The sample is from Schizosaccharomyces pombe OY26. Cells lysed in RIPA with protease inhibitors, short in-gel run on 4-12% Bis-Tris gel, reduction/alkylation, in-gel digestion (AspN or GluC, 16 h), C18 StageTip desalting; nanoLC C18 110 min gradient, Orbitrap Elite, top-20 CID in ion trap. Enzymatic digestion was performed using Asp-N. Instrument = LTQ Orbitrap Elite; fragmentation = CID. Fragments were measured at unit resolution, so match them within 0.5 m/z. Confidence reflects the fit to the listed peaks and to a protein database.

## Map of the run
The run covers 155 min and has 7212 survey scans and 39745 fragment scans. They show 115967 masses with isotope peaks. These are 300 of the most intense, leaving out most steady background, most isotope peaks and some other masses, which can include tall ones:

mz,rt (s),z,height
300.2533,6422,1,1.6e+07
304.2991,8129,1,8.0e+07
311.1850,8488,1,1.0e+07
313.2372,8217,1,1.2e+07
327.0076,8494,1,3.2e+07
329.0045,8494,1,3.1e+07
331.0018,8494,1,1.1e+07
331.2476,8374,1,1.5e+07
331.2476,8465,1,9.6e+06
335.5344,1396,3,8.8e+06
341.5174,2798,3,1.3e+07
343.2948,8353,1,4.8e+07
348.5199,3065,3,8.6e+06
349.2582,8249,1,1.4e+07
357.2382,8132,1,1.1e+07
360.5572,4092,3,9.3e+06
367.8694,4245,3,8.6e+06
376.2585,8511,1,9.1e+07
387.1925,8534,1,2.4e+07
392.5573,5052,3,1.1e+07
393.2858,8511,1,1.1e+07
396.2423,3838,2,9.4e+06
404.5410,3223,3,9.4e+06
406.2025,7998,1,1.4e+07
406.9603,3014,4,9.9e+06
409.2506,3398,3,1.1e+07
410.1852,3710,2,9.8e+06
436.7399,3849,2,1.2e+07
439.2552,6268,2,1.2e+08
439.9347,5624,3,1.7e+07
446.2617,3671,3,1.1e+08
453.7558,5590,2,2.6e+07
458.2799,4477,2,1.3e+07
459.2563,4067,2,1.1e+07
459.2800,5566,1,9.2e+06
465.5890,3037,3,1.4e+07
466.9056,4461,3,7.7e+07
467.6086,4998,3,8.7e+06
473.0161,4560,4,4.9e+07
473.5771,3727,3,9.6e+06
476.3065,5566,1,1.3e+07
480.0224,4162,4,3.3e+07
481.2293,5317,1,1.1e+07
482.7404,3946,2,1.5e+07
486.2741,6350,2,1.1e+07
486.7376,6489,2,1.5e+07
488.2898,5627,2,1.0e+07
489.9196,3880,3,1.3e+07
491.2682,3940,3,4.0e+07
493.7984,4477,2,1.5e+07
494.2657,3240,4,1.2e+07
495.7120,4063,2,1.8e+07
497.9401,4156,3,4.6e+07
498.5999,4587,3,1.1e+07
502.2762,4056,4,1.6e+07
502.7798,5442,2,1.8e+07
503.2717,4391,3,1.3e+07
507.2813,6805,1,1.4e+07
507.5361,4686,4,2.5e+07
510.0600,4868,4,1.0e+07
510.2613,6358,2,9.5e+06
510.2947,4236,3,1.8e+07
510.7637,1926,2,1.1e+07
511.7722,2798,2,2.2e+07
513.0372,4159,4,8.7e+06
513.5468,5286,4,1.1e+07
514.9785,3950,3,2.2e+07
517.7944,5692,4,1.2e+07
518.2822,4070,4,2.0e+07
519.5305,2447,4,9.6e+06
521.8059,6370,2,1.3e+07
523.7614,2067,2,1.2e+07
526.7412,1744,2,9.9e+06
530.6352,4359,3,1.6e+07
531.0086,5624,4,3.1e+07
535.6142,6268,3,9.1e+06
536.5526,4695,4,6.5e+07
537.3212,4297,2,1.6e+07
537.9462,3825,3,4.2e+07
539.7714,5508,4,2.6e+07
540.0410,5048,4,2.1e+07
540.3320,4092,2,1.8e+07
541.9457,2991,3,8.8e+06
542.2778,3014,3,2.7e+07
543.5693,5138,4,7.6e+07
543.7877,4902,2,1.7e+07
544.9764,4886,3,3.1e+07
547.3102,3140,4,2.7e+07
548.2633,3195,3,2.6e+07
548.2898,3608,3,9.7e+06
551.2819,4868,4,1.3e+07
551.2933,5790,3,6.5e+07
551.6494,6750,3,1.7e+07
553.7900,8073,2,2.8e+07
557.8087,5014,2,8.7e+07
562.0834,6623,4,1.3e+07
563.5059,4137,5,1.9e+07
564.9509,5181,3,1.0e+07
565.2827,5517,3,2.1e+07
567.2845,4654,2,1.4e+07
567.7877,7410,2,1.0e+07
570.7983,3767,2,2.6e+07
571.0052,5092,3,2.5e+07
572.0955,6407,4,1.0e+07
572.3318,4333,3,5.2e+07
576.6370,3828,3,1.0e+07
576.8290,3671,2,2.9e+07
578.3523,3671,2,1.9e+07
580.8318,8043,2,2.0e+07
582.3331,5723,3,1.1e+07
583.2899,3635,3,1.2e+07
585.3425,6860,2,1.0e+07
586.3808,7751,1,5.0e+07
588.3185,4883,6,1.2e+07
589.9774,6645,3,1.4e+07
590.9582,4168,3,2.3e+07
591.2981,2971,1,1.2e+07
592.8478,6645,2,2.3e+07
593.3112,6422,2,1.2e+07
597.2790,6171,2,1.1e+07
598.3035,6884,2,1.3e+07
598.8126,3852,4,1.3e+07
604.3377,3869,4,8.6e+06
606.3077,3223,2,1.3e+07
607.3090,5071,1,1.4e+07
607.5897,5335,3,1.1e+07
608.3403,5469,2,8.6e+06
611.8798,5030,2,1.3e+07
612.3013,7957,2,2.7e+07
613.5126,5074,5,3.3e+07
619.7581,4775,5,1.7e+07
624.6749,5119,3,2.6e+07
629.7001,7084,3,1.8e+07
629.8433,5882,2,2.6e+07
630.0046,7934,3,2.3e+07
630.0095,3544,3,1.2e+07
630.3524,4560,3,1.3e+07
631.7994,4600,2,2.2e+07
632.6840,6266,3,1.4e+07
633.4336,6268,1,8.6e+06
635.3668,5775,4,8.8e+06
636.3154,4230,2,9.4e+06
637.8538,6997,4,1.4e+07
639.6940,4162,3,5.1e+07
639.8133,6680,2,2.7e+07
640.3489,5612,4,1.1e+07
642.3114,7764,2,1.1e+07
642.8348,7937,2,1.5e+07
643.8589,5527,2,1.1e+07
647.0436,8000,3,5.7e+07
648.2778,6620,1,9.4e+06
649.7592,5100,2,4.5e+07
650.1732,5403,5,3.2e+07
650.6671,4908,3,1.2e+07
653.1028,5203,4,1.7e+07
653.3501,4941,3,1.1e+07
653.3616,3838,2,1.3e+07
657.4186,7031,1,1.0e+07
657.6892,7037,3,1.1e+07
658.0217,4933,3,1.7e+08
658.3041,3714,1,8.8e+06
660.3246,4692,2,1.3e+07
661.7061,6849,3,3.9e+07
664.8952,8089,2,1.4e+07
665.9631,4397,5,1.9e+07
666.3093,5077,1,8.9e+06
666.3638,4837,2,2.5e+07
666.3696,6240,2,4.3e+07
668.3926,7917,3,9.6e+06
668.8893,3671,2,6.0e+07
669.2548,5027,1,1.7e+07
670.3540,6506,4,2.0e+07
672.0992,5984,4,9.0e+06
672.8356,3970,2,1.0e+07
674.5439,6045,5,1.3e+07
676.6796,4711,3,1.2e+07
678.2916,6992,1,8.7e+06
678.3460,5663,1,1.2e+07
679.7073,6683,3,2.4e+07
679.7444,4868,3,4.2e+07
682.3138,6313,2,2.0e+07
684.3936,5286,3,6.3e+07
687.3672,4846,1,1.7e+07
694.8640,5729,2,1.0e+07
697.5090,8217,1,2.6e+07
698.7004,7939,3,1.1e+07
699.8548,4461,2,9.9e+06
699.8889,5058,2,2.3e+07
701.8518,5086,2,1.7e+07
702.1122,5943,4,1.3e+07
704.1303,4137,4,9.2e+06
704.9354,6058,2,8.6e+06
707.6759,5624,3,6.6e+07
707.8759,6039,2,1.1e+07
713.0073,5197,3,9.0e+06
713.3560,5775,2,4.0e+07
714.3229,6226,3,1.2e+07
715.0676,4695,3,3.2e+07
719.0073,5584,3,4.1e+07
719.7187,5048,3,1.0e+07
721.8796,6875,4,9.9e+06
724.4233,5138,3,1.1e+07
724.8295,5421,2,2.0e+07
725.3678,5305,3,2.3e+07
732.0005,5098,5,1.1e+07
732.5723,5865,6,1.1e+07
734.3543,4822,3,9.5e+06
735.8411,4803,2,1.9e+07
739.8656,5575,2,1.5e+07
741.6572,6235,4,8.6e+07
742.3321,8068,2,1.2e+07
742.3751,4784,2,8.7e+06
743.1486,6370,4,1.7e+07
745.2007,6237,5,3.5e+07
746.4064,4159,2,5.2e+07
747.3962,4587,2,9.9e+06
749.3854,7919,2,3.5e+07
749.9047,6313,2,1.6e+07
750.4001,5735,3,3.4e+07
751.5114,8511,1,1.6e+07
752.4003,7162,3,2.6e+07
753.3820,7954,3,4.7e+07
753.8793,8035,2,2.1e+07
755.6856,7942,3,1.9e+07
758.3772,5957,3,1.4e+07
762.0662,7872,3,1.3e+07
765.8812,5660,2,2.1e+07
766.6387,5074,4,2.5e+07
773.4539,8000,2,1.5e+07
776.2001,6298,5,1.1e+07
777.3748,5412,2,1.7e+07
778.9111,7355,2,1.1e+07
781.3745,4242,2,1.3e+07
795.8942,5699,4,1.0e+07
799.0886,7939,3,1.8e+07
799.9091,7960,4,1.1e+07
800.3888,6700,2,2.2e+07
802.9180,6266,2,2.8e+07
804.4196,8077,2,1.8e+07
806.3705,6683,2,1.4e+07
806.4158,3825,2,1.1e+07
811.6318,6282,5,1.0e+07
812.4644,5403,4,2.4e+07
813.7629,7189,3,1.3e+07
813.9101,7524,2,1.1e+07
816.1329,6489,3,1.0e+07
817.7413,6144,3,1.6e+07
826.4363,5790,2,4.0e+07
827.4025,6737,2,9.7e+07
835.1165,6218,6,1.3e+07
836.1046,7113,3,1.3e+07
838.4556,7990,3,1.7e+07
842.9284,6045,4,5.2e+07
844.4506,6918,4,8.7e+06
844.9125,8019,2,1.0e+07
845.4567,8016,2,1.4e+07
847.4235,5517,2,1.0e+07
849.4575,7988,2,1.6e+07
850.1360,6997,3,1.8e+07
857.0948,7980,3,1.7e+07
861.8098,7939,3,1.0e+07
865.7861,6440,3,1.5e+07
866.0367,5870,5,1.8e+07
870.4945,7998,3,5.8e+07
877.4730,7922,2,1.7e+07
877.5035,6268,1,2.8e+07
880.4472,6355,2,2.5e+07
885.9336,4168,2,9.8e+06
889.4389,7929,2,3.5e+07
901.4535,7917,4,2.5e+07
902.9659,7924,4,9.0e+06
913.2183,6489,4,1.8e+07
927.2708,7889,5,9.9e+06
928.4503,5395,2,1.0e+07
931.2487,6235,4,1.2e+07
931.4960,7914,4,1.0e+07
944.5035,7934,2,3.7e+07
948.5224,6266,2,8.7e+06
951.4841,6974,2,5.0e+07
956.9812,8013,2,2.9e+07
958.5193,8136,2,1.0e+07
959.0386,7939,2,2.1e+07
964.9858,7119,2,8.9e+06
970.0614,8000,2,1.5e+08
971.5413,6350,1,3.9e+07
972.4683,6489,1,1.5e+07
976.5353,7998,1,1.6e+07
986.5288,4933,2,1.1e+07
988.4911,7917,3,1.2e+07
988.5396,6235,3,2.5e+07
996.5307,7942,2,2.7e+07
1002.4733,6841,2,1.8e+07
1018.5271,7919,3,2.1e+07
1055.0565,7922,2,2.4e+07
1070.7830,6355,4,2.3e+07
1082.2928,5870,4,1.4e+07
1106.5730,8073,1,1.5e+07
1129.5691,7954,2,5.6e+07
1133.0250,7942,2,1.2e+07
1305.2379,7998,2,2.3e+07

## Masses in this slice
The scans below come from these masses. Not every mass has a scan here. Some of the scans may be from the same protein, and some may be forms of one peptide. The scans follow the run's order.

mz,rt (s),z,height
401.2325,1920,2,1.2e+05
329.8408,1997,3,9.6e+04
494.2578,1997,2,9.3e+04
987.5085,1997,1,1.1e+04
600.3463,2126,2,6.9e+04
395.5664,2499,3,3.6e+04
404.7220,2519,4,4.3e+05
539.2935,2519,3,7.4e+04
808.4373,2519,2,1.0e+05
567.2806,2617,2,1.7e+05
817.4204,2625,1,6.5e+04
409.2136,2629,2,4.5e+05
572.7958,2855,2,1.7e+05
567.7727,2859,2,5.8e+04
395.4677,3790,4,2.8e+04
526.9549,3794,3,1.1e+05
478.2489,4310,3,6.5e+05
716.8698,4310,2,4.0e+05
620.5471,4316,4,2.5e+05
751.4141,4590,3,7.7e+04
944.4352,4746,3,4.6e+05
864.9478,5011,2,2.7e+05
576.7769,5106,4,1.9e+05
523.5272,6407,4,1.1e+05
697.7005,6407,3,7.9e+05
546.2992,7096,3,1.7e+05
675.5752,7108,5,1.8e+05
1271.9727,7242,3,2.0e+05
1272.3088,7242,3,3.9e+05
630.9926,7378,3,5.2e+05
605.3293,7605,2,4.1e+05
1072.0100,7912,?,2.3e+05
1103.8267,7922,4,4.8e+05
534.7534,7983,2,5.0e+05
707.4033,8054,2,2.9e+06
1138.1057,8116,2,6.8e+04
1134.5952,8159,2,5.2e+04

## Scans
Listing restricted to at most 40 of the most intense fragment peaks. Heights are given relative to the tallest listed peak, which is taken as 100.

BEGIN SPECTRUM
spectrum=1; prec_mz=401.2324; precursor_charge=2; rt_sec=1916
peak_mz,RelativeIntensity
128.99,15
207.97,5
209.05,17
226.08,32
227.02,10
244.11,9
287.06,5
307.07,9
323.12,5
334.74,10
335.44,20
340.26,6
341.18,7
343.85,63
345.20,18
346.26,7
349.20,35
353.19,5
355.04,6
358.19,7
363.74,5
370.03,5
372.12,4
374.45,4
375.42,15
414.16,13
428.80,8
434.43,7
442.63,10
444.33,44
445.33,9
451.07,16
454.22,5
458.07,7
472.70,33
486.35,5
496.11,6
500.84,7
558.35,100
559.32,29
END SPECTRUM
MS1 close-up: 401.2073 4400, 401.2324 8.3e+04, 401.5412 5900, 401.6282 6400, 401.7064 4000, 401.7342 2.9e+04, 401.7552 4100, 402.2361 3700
Matches:
#1 DKNVRLG [99%]
Source protein: Bifunctional purine biosynthetic protein ADE1 (ade1, P20772)
Labelled peaks: 345.20 y3 +RLG, 444.33 y4 +V, 558.35 y5 +N, 343.85 y6 2+ +K, 244.11 b2 +DK, 358.19 b3 +N, 226.08 b2-H2O, 340.26 b3-H2O, 341.18 b3-NH3, 445.33 y4 isotope, 559.32 y5 isotope

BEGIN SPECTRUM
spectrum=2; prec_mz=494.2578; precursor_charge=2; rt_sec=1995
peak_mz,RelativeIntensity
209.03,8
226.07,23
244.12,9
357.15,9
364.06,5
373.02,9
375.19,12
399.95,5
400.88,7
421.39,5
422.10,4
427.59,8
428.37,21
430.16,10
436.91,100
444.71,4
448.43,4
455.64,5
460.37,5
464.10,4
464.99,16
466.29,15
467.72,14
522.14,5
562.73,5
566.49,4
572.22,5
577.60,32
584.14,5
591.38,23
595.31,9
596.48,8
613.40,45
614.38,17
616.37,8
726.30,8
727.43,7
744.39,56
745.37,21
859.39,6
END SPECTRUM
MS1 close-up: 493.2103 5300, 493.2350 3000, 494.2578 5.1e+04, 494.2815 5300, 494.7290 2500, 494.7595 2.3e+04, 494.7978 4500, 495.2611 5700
Matches:
#1 DKMFYRK [99%]
Source protein: Bifunctional purine biosynthetic protein ADE1 (ade1, P20772)
Labelled peaks: 466.29 y3 +YRK, 613.40 y4 +F, 744.39 y5 +M, 373.02 y5 2+, 436.91 y6 2+ +K, 244.12 b2 +DK, 375.19 b3 +M, 522.14 b4 +F, 595.31 y4-H2O, 226.07 b2-H2O, 357.15 b3-H2O, 614.38 y4 isotope, 745.37 y5 isotope

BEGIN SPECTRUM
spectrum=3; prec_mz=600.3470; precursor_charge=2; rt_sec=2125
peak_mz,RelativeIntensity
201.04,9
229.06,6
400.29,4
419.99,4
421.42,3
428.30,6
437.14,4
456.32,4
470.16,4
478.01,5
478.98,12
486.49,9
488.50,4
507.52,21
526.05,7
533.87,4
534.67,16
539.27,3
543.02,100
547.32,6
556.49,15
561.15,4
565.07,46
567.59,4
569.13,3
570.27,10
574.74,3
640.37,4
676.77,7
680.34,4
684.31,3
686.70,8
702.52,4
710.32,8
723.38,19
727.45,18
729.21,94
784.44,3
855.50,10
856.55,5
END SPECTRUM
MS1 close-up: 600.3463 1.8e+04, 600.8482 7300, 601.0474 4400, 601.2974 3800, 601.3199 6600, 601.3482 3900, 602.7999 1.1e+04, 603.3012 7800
Matches:
#1 DLVKSTRRPGA [99%]
Source protein: Bifunctional purine biosynthetic protein ADE1 (ade1, P20772)
Labelled peaks: 400.29 y4, 556.49 y5 +R, 486.49 y9 2+, 543.02 y10 2+ +L, 229.06 b2 +DL, 456.32 b4 +VK, 478.98 b8 2+, 539.27 y5-NH3, 640.37 y6-NH3, 727.45 y7-NH3, 855.50 y8-NH3, 201.04 a2, 428.30 a4, 856.55 y8-NH3 isotope

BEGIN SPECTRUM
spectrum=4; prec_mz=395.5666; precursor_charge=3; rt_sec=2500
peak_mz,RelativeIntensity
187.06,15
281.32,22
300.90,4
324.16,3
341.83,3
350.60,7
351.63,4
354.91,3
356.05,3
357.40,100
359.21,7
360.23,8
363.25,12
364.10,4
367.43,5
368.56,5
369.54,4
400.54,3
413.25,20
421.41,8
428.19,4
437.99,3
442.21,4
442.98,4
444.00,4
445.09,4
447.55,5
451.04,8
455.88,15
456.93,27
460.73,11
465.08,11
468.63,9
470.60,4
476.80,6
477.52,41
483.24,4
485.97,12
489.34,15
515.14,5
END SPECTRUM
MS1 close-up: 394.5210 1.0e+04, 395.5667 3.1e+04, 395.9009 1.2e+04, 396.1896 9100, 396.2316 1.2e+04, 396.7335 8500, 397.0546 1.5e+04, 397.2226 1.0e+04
Matches:
#1 DVEVARRALR [50%]
#2 none of these [50%]
Source protein: Protein lsd90 (lsd90, A9ZLL8), if the peptide is right
Labelled peaks: 359.21 y3 +ALR, 421.41 y7 2+, 281.32 y7 3+, 485.97 y8 2+ +E, 357.40 y9 3+ +V, 187.06 a2

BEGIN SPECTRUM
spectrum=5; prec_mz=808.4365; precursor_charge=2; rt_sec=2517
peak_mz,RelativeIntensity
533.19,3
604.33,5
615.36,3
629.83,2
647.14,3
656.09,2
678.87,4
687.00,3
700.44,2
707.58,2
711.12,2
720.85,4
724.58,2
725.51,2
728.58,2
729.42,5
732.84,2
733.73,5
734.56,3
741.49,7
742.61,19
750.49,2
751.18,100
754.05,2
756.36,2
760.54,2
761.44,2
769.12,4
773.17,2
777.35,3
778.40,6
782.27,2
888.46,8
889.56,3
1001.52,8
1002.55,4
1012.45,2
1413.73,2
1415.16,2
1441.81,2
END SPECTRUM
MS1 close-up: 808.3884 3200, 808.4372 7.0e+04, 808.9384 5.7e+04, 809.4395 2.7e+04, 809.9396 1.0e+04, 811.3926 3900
Matches:
#1 DKNTRIFHAGTSIR [99%]
Source protein: Bifunctional purine biosynthetic protein ADE1 (ade1, P20772)
Labelled peaks: 604.33 y6, 741.49 y7 +H, 888.46 y8 +F, 1001.52 y9 +I, 687.00 y12 2+ +NTR, 751.18 y13 2+ +K, 615.36 b5, 1441.81 b13, 700.44 a6, 889.56 y8 isotope, 1002.55 y9 isotope

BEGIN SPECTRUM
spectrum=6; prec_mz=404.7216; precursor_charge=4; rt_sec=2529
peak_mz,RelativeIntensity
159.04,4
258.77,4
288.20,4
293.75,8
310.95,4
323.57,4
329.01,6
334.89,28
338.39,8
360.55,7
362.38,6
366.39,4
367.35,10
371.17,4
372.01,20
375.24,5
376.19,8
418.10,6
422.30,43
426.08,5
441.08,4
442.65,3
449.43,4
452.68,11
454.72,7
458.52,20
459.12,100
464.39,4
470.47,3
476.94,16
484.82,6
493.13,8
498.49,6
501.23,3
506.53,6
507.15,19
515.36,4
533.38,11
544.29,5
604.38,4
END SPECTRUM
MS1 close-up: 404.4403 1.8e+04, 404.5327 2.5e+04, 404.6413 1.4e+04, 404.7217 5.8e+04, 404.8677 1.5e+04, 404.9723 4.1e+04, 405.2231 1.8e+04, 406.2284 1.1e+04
Matches:
#1 DKNTRIFHAGTSIR [99%]
Source protein: Bifunctional purine biosynthetic protein ADE1 (ade1, P20772)
Labelled peaks: 288.20 y2 +IR, 375.24 y3 +S, 533.38 y5 +GT, 604.38 y6 +A, 371.17 y7 2+ +H, 334.89 y9 3+ +IF, 458.52 y12 3+ +NTR, 459.12 b4, 507.15 b8 2+

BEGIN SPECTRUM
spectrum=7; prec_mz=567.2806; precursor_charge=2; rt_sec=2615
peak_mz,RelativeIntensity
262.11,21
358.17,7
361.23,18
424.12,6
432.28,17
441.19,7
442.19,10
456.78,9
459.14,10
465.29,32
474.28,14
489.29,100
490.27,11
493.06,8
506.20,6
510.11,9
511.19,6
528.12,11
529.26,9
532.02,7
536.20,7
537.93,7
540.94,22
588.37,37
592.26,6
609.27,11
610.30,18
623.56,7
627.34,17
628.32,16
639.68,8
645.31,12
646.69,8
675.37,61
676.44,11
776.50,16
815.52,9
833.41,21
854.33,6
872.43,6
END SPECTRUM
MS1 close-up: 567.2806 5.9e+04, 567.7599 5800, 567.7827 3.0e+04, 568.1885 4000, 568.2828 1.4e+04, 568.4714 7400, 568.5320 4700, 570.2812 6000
Matches:
#1 DANGTSVGAVSR [99%]
Source protein: Bifunctional purine biosynthetic protein ADE1 (ade1, P20772)
Labelled peaks: 262.11 y2 +SR, 361.23 y3 +V, 432.28 y4 +A, 489.29 y5 +G, 588.37 y6 +V, 675.37 y7 +S, 776.50 y8 +T, 833.41 y9 +G, 474.28 y10 2+ +N, 358.17 b4, 459.14 b5 +T, 645.31 b7 +SV, 872.43 b10 +GAV, 465.29 y10-H2O 2+, 441.19 b5-H2O, 442.19 b5-NH3, 528.12 b6-H2O, 627.34 b7-H2O, 854.33 b10-H2O, 490.27 y5 isotope, 676.44 y7 isotope

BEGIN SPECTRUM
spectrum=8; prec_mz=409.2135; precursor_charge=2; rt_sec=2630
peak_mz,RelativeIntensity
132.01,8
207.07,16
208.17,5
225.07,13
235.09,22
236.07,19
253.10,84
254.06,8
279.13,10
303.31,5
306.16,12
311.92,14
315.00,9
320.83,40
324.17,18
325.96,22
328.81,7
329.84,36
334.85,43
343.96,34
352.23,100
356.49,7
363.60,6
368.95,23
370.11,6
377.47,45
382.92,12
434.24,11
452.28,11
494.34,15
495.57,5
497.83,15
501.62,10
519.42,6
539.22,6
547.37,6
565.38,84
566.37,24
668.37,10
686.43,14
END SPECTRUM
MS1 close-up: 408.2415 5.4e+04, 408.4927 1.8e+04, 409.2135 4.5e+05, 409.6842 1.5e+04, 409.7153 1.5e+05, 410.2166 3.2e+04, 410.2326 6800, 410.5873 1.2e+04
Matches:
#1 DHAKSFL [99%]
Source protein: Bifunctional purine biosynthetic protein ADE1 (ade1, P20772)
Labelled peaks: 132.01 y1 +L, 279.13 y2 +F, 494.34 y4 +KS, 565.38 y5 +A, 253.10 b2 +DH, 324.17 b3 +A, 452.28 b4 +K, 539.22 b5 +S, 686.43 b6 +F, 343.96 b6 2+, 547.37 y5-H2O, 235.09 b2-H2O, 306.16 b3-H2O, 434.24 b4-H2O, 668.37 b6-H2O, 225.07 a2, 566.37 y5 isotope

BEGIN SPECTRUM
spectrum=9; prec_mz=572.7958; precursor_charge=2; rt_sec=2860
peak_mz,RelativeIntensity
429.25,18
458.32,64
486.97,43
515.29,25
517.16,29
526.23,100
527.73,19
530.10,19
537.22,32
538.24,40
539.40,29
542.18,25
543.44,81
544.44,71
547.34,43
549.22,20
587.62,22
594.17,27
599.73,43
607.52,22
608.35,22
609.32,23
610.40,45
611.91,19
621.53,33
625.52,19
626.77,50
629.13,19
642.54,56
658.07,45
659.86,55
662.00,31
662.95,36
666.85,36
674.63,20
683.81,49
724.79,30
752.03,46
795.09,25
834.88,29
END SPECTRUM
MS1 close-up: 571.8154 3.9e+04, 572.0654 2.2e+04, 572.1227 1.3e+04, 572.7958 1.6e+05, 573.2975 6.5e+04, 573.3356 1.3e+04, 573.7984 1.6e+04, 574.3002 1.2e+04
Matches: no confident match

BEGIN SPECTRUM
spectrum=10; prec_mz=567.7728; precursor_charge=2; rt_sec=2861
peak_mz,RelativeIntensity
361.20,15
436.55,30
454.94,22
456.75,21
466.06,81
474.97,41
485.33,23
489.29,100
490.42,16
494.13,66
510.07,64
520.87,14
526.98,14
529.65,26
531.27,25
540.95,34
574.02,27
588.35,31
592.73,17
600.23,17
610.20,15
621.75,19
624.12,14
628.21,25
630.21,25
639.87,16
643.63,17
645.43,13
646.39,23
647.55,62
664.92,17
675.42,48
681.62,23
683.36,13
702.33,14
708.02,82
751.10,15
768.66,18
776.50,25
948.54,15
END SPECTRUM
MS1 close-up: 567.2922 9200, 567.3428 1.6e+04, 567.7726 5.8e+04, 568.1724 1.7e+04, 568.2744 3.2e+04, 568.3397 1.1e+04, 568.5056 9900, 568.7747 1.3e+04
Compared with scan 7, the neutral mass is about 0.98 Da heavier. Shared peaks include scan 7's y3, y5, y6, y7 and y8.
Matches:
#1 DAN[+0.9840]GTSVGAVSR [98%]
Source protein: Bifunctional purine biosynthetic protein ADE1 (ade1, P20772)
Labelled peaks: 361.20 y3 +VSR, 489.29 y5 +GA, 588.35 y6 +V, 675.42 y7 +S, 776.50 y8 +T, 948.54 y10 +N[+0.9840]G, 474.97 y10 2+, 646.39 b7, 628.21 b7-H2O, 490.42 y5 isotope

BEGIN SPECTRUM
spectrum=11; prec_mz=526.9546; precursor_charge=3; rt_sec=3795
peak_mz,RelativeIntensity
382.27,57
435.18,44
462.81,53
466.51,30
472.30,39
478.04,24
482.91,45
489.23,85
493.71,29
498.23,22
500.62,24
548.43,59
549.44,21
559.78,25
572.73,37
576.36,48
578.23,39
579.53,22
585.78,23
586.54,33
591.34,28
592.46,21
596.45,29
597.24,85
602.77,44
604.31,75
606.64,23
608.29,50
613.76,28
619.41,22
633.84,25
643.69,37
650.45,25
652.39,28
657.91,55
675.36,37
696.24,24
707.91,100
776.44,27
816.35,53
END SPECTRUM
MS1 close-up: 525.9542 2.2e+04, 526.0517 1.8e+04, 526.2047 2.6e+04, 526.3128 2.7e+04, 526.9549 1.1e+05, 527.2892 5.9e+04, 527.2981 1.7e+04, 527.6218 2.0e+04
Matches:
#1 DRFNAAKLRVNQF [85%]
#2 none of these [15%]
Source protein: Protein lsd90 (lsd90, A9ZLL8)
Labelled peaks: 776.44 y6, 604.31 b5, 675.36 b6 +A, 586.54 b10 2+, 643.69 b11 2+ +N

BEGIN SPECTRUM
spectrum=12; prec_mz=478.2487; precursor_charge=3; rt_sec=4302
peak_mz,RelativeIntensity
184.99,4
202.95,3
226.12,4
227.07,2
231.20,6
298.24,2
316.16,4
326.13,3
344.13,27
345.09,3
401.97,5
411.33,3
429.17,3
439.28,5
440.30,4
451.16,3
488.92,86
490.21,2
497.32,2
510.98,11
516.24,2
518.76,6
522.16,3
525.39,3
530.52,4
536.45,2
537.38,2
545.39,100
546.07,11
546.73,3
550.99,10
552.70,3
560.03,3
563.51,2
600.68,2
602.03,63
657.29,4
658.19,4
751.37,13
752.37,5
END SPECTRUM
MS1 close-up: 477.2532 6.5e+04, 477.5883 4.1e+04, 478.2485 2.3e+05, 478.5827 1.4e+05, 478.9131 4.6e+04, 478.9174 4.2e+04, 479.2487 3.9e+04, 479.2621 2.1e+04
Matches:
#1 DDILPKPESFSKG [99%]
Source protein: Bifunctional purine biosynthetic protein ADE1 (ade1, P20772)
Labelled peaks: 525.39 y5, 751.37 y7 +PE, 488.92 y9 2+ +PK, 545.39 y10 2+ +L, 602.03 y11 2+ +I, 231.20 b2 +DD, 344.13 b3 +I, 439.28 b4-H2O, 316.16 a3, 752.37 y7 isotope

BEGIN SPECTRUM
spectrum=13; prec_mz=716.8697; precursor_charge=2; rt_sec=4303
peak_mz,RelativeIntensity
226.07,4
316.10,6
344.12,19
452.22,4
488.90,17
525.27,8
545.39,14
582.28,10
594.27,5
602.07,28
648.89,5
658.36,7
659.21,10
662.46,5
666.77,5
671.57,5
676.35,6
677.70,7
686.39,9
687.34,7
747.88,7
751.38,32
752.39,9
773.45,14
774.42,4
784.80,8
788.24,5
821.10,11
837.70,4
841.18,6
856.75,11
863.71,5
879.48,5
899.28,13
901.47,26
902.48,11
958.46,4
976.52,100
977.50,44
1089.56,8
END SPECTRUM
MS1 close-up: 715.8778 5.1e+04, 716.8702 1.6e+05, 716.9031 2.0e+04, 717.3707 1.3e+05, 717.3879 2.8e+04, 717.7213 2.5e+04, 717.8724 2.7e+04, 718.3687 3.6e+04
The same neutral mass as scan 12, at another charge and at about the same time. Shared peaks include that scan's b3, y5, y7, y9 2+, y10 2+ and y11 2+.
Matches:
#1 DDILPKPESFSKG [99%]
Source protein: Bifunctional purine biosynthetic protein ADE1 (ade1, P20772)
Labelled peaks: 525.27 y5, 751.38 y7 +PE, 879.48 y8 +K, 976.52 y9 +P, 488.90 y9 2+, 1089.56 y10 +L, 545.39 y10 2+, 602.07 y11 2+ +I, 659.21 y12 2+ +D, 344.12 b3 +DDI, 958.46 y9-H2O, 316.10 a3, 752.39 y7 isotope, 977.50 y9 isotope

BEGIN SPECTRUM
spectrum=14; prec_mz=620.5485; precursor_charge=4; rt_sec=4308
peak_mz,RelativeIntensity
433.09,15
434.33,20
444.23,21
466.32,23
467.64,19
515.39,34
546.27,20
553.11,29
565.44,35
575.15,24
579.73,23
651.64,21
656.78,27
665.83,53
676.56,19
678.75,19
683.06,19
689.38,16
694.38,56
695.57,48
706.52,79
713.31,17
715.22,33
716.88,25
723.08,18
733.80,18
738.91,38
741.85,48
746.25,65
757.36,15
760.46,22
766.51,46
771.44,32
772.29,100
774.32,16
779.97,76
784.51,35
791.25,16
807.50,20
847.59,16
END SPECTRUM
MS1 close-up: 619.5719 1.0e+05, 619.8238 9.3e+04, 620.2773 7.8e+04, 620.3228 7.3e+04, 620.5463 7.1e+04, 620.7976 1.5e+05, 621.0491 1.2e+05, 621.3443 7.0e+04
Matches:
#1 DKESSSERC[+57.0215]HLVNLNKWETF [65%]
#2 none of these [35%]
Source protein: Bifunctional purine biosynthetic protein ADE1 (ade1, P20772), if the peptide is right
Labelled peaks: 715.22 b12 2+, 746.25 y18 3+ or b7-NH3, 772.29 b13 2+ or b19 3+

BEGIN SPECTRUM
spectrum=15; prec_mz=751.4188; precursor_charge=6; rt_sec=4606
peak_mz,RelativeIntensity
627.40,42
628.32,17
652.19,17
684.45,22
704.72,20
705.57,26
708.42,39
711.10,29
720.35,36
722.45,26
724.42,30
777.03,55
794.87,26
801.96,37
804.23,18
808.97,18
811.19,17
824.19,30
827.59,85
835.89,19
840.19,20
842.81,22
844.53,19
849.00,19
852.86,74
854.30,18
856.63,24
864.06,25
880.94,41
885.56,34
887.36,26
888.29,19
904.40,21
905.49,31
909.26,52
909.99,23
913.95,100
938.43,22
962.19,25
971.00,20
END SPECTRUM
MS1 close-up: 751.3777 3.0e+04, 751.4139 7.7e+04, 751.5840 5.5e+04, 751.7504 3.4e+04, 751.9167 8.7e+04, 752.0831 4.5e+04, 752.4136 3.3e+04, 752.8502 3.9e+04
Matches: no confident match

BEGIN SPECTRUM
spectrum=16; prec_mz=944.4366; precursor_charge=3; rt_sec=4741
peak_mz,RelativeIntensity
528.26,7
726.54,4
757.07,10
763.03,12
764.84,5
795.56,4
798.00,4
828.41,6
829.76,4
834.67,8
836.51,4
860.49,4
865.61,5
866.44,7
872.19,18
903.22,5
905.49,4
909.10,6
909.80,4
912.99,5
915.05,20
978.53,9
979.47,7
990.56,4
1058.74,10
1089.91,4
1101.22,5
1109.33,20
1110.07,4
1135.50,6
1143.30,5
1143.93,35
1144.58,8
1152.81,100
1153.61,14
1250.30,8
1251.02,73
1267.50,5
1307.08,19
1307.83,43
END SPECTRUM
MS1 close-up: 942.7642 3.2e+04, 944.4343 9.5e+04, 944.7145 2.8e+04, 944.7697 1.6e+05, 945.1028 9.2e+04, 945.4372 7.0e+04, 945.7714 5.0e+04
Matches:
#1 DGQLC[+57.0215]YKC[+57.0215]NQPGHIAVNC[+57.0215]TSPVIEA [90%]
Source protein: Cellular nucleic acid-binding protein homolog (byr3, P36627)
Labelled peaks: 528.26 y5, 990.56 y9, 1267.50 b10, 836.51 b14 2+, 872.19 b15 2+ +A, 978.53 b17 2+ +VN, 1058.74 b18 2+ +C[+57.0215], 1109.33 b19 2+ +T, 1152.81 b20 2+ +S, 1251.02 b22 2+ +PV, 1307.08 b23 2+ +I, 915.05 b24 3+ +E, 763.03 b20-H2O 3+ or b20-NH3 3+, 1143.93 b20-H2O 2+ or b20-NH3 2+

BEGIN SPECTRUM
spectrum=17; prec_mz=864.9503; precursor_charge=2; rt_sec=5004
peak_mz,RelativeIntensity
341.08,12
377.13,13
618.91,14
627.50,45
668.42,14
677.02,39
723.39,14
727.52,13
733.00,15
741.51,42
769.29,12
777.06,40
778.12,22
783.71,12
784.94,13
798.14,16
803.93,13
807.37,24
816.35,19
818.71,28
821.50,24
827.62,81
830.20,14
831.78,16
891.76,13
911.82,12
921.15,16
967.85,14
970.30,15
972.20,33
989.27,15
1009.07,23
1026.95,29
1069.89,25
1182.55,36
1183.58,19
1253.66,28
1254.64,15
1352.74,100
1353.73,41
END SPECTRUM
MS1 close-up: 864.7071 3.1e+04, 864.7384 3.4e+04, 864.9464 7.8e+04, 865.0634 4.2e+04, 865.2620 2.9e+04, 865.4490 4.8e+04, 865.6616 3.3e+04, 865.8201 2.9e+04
Matches:
#1 DGNVVTNGGRVLAVEATG [99%]
Source protein: Bifunctional purine biosynthetic protein ADE1 (ade1, P20772)
Labelled peaks: 377.13 y4, 972.20 y10, 807.37 y17 2+, 970.30 b10, 1182.55 b12 +VL, 1253.66 b13 +A, 627.50 b13 2+, 1352.74 b14 +V, 677.02 b14 2+, 741.51 b15 2+ +E, 777.06 b16 2+ +A, 827.62 b17 2+ +T, 1183.58 b12 isotope, 1254.64 b13 isotope, 1353.73 b14 isotope

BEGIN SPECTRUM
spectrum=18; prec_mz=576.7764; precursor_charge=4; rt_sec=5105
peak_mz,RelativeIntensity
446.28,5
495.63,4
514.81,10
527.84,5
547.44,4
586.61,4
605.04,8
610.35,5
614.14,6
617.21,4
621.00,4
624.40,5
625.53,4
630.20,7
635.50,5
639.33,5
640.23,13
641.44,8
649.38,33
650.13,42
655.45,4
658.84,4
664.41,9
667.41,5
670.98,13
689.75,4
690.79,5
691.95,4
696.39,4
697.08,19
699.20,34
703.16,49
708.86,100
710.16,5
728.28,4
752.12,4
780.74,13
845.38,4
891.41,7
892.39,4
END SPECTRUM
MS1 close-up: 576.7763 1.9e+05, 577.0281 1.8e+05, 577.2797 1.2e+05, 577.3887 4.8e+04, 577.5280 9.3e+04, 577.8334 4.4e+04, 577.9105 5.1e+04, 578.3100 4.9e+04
Matches:
#1 DFMHRNNIPTAVYKSFSNY [90%]
Source protein: Bifunctional purine biosynthetic protein ADE1 (ade1, P20772)
Labelled peaks: 617.21 y5, 649.38 b11 2+, 699.20 b12 2+ +V, 780.74 b13 2+ +Y, 640.23 b11-H2O 2+, 514.81 b8 2+ or b13-H2O 3+

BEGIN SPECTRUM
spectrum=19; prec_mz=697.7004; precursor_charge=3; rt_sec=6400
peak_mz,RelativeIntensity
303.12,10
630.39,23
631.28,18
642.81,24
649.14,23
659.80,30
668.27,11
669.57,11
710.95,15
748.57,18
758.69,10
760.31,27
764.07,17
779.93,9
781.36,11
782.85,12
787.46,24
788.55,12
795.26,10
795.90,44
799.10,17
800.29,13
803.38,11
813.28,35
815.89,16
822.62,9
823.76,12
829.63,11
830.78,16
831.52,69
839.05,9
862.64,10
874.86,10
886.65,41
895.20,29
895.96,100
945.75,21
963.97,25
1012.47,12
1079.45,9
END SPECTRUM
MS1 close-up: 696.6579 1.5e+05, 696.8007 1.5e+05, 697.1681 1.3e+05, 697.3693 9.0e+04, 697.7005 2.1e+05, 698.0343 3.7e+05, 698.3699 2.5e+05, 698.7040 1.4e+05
Matches:
#1 DSVEAAVRLAYEGVKTVHF [90%]
Source protein: Bifunctional purine biosynthetic protein ADE1 (ade1, P20772)
Labelled peaks: 303.12 y2 +HF, 787.46 y7, 1079.45 y9 +YE, 760.31 y13 2+, 795.90 y14 2+ +A, 830.78 y15 2+ +A, 895.96 y16 2+ +E, 659.80 y18 3+ +SV, 1012.47 b10, 963.97 b18 2+, 642.81 b18 3+, 788.55 y7 isotope

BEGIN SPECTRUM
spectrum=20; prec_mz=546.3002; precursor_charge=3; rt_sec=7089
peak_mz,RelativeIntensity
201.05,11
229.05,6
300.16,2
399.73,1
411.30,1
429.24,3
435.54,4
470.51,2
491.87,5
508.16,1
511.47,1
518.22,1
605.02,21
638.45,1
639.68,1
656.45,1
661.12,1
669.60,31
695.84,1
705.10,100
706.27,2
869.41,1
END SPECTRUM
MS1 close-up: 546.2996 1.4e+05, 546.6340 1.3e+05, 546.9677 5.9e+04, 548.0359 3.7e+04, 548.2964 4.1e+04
Matches:
#1 DLAEIILAC[+57.0215]VNHRL [99%]
Source protein: Bifunctional purine biosynthetic protein ADE1 (ade1, P20772)
Labelled peaks: 869.41 y7, 435.54 y7 2+, 605.02 y10 2+ +IIL, 669.60 y11 2+ +E, 705.10 y12 2+ +A, 229.05 b2 +DL, 300.16 b3 +A, 429.24 b4 +E, 201.05 a2

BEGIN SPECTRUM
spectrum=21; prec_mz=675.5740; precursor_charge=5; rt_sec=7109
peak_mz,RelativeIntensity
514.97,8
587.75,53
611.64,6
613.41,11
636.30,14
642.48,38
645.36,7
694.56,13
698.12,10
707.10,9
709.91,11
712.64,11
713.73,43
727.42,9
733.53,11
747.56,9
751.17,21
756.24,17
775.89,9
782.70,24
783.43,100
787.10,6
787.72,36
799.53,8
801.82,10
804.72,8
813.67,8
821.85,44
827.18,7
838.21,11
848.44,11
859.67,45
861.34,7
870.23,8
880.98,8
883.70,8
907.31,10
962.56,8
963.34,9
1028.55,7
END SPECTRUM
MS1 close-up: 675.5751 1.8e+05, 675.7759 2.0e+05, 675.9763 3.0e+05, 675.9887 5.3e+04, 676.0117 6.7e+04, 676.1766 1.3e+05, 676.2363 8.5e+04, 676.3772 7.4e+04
Matches:
#1 DLKQAGWNDPLLVSATDGVGSKLLIALSLNKH [90%]
Source protein: Bifunctional purine biosynthetic protein ADE1 (ade1, P20772)
Labelled peaks: 883.70 y17 2+, 962.56 y19 2+ +SA, 642.48 y19 3+, 613.41 b6, 799.53 b7 +W, 1028.55 b9 +ND, 514.97 b9 2+, 827.18 b24 3+

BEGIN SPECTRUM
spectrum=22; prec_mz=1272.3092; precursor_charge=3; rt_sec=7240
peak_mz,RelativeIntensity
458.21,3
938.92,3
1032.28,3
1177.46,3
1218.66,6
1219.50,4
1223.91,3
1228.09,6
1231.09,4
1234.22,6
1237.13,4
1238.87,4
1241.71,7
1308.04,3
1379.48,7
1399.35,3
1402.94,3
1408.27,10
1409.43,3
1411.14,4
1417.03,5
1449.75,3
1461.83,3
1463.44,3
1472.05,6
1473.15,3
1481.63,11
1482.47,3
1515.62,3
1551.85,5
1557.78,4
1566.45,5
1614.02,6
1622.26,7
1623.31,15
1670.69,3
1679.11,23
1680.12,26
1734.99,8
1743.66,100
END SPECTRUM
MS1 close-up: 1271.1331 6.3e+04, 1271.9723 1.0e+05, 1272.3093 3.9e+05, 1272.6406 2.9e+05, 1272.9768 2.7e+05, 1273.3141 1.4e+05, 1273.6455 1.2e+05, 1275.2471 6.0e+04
Matches:
#1 DGDKGPNTGGMGC[+57.0215]YAPTPVASPKLLETVQSTIIQPTI with an M+1 precursor [40%]
#2 DGDKGPN[+0.9840]TGGMGC[+57.0215]YAPTPVASPKLLETVQSTIIQPTI [15%]
#3 none of these [45%]
Source protein: Bifunctional purine biosynthetic protein ADE1 (ade1, P20772), if the peptide is right
Labelled peaks (first sequence): 458.21 y4, 1623.31 y31 2+, 1481.63 b15, 1472.05 b29 2+, 1622.26 b32 2+ +STI, 1679.11 b33 2+ +I, 1234.22 b25-H2O 2+, 1482.47 b15 isotope

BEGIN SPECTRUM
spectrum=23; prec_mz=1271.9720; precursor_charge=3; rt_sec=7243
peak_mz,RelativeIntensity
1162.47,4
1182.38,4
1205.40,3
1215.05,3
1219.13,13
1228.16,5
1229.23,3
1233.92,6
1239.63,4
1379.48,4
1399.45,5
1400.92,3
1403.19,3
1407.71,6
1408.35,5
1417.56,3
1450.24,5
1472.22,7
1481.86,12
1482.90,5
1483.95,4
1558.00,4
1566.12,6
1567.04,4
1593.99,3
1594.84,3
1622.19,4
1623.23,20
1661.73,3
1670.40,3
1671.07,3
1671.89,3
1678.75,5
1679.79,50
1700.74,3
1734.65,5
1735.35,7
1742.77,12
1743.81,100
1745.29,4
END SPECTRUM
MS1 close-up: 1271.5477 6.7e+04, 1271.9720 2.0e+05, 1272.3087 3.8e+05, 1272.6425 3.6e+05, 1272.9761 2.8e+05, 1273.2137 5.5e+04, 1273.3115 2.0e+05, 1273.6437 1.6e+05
Matches:
#1 DGDKGPNTGGMGC[+57.0215]YAPTPVASPKLLETVQSTIIQPTI [90%]
Source protein: Bifunctional purine biosynthetic protein ADE1 (ade1, P20772)
Labelled peaks: 1623.23 y31 2+, 1481.86 b15, 1679.79 b17 +PT, 1407.71 b28 2+, 1742.77 b34 2+, 1482.90 b15 isotope

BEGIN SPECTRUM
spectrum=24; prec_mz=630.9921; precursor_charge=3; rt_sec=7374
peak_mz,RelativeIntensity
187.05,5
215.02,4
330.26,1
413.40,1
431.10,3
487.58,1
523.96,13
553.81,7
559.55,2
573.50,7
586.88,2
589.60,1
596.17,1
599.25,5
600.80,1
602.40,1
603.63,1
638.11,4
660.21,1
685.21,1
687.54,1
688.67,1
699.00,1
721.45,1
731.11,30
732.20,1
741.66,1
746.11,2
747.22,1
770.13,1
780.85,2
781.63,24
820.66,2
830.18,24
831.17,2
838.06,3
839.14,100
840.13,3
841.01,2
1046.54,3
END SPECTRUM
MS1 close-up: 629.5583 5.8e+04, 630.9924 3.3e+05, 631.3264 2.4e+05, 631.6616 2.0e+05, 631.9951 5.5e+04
Matches:
#1 DVDTWEVPEVFKWLK [99%]
Source protein: Bifunctional purine biosynthetic protein ADE1 (ade1, P20772)
Labelled peaks: 820.66 y6, 1046.54 y8 +PE, 523.96 y8 2+, 573.50 y9 2+ +V, 638.11 y10 2+ +E, 731.11 y11 2+ +W, 781.63 y12 2+ +T, 839.14 y13 2+ +D, 215.02 b2 +DV, 431.10 b4 +DT, 746.11 b6 +WE, 830.18 y13-H2O 2+, 599.25 b5-H2O, 187.05 a2, 747.22 b6 isotope

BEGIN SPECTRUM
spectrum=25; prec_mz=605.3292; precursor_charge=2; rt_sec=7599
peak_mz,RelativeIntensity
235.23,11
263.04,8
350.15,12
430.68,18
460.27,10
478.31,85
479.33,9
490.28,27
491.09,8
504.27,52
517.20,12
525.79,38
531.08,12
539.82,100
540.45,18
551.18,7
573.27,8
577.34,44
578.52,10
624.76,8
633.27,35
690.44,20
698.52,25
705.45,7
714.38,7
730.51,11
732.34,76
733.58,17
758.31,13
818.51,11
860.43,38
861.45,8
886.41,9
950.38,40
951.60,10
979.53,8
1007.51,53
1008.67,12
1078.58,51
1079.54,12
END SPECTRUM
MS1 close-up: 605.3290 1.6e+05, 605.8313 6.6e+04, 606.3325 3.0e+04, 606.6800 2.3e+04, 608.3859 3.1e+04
Matches:
#1 DFEQLVKFAL [99%]
Source protein: Bifunctional purine biosynthetic protein ADE1 (ade1, P20772)
Labelled peaks: 350.15 y3 +FAL, 478.31 y4 +K, 577.34 y5 +V, 690.44 y6 +L, 818.51 y7 +Q, 263.04 b2 +DF, 633.27 b5 +EQL, 732.34 b6 +V, 860.43 b7 +K, 430.68 b7 2+, 1007.51 b8 +F, 504.27 b8 2+, 1078.58 b9 +A, 539.82 b9 2+, 460.27 y4-H2O, 714.38 b6-H2O, 235.23 a2, 979.53 a8, 479.33 y4 isotope, 578.52 y5 isotope, 861.45 b7 isotope, 1008.67 b8 isotope, 1079.54 b9 isotope

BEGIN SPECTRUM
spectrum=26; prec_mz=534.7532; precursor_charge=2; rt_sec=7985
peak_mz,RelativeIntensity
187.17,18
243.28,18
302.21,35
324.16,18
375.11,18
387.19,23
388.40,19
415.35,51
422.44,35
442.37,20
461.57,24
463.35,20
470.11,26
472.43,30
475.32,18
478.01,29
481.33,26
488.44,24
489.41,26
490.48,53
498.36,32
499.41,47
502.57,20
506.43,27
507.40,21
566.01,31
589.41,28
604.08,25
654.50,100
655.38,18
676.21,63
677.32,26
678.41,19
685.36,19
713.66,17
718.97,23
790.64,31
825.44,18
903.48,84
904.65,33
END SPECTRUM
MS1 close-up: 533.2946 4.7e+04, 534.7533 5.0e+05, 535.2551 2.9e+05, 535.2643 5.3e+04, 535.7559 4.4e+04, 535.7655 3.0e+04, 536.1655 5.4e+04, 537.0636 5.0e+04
Matches:
#1 DADIGGFGGIF [99%]
Source protein: Bifunctional purine biosynthetic protein ADE1 (ade1, P20772)
Labelled peaks: 654.50 y7, 187.17 b2 +DA, 302.21 b3 +D, 415.35 b4 +I, 472.43 b5 +G, 676.21 b7 +GF, 790.64 b9 +GG, 903.48 b10 +I, 387.19 a4, 655.38 y7 isotope, 677.32 b7 isotope, 904.65 b10 isotope

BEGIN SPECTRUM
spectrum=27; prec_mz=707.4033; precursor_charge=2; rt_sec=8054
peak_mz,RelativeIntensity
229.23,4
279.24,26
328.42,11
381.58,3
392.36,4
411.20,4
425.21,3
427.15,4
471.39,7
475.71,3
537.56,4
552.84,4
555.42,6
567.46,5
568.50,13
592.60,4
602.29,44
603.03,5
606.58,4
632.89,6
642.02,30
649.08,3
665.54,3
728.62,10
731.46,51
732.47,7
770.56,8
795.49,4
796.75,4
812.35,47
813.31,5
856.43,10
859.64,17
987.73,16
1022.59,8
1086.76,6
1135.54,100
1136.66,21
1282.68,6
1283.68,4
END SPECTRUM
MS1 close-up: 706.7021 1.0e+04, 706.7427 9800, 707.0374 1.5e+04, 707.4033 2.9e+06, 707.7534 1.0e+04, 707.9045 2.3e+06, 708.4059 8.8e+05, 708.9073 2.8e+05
Matches:
#1 DLVVQGAEPLIFL [99%]
Source protein: Bifunctional purine biosynthetic protein ADE1 (ade1, P20772)
Labelled peaks: 279.24 y2 +FL, 392.36 y3 +I, 602.29 y5 +PL, 731.46 y6 +E, 859.64 y8 +GA, 987.73 y9 +Q, 1086.76 y10 +V, 229.23 b2 +DL, 328.42 b3 +V, 427.15 b4 +V, 555.42 b5 +Q, 812.35 b8 +GAE, 1022.59 b10 +PL, 1135.54 b11 +I, 1282.68 b12 +F, 665.54 b7-H2O, 795.49 b8-NH3, 732.47 y6 isotope, 813.31 b8 isotope, 1136.66 b11 isotope, 1283.68 b12 isotope

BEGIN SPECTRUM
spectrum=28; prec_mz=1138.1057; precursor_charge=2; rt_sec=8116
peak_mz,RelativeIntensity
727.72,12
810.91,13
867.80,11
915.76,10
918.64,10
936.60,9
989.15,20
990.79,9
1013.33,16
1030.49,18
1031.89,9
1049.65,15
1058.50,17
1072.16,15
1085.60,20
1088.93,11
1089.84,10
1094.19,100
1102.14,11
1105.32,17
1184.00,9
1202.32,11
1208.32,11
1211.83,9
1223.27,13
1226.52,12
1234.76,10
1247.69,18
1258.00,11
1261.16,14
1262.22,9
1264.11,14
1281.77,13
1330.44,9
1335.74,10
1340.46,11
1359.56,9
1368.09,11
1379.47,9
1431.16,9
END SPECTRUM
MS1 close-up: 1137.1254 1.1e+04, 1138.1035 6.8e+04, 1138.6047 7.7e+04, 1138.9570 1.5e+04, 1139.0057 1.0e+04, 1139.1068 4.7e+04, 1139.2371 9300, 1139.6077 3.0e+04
Matches: none found

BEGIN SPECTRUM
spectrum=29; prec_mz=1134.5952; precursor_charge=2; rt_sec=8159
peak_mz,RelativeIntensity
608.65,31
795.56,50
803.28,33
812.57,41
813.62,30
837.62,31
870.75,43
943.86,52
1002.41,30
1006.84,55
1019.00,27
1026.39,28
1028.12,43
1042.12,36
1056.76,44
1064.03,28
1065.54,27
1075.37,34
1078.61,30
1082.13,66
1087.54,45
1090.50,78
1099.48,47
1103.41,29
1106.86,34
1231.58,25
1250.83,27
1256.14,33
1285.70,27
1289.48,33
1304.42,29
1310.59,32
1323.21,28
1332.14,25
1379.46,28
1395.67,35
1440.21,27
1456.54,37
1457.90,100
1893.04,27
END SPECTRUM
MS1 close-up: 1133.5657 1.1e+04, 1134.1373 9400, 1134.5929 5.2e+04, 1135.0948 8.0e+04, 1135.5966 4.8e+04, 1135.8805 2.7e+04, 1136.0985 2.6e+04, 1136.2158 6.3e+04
Matches: none found

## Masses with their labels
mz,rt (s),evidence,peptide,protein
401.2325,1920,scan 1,DKNVRLG,ade1
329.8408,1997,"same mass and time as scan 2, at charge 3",DKMFYRK,ade1
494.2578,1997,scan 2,DKMFYRK,ade1
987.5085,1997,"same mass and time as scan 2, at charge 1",DKMFYRK,ade1
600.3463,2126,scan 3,DLVKSTRRPGA,ade1
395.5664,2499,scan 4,DVEVARRALR (uncertain),"lsd90, if the peptide is right"
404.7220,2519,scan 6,DKNTRIFHAGTSIR,ade1
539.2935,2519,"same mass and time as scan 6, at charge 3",DKNTRIFHAGTSIR,ade1
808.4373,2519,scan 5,DKNTRIFHAGTSIR,ade1
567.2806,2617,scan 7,DANGTSVGAVSR,ade1
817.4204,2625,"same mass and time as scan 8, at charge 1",DHAKSFL,ade1
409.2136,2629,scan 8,DHAKSFL,ade1
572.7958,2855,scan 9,not assigned,-
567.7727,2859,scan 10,DAN[+0.9840]GTSVGAVSR,ade1
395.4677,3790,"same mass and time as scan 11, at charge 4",DRFNAAKLRVNQF,lsd90
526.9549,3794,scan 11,DRFNAAKLRVNQF,lsd90
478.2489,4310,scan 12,DDILPKPESFSKG,ade1
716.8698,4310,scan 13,DDILPKPESFSKG,ade1
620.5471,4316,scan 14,DKESSSERC[+57.0215]HLVNLNKWETF (uncertain),"ade1, if the peptide is right"
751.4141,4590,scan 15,not assigned,-
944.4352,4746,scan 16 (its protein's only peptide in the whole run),DGQLC[+57.0215]YKC[+57.0215]NQPGHIAVNC[+57.0215]TSPVIEA,byr3 (rests on one peptide)
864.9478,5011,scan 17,DGNVVTNGGRVLAVEATG,ade1
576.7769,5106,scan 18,DFMHRNNIPTAVYKSFSNY,ade1
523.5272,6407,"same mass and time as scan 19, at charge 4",DSVEAAVRLAYEGVKTVHF,ade1
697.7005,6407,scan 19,DSVEAAVRLAYEGVKTVHF,ade1
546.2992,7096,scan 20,DLAEIILAC[+57.0215]VNHRL,ade1
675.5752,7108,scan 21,DLKQAGWNDPLLVSATDGVGSKLLIALSLNKH,ade1
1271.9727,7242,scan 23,DGDKGPNTGGMGC[+57.0215]YAPTPVASPKLLETVQSTIIQPTI,ade1
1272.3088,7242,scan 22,DGDKGPNTGGMGC[+57.0215]YAPTPVASPKLLETVQSTIIQPTI with an M+1 precursor (only a guess),"ade1, if the peptide is right"
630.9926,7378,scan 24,DVDTWEVPEVFKWLK,ade1
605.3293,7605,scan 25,DFEQLVKFAL,ade1
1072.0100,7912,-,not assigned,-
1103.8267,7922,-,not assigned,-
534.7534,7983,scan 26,DADIGGFGGIF,ade1
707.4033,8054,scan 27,DLVVQGAEPLIFL,ade1
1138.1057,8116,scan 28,not assigned,-
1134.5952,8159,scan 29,not assigned,-

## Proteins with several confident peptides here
- Scans 1, 2, 3, 5, 6, 7, 8, 10, 12, 13, 17, 18, 19, 20, 21, 23, 24, 25, 26 and 27: 17 peptides of Bifunctional purine biosynthetic protein ADE1 (ade1, P20772). These scans cover residues 58-67, 116-141, 226-262, 311-324, 363-420, 458-511, 525-537, 586-610, 647-653 and 704-718 of its 788 residues. Scans 14 and 22 may belong here too.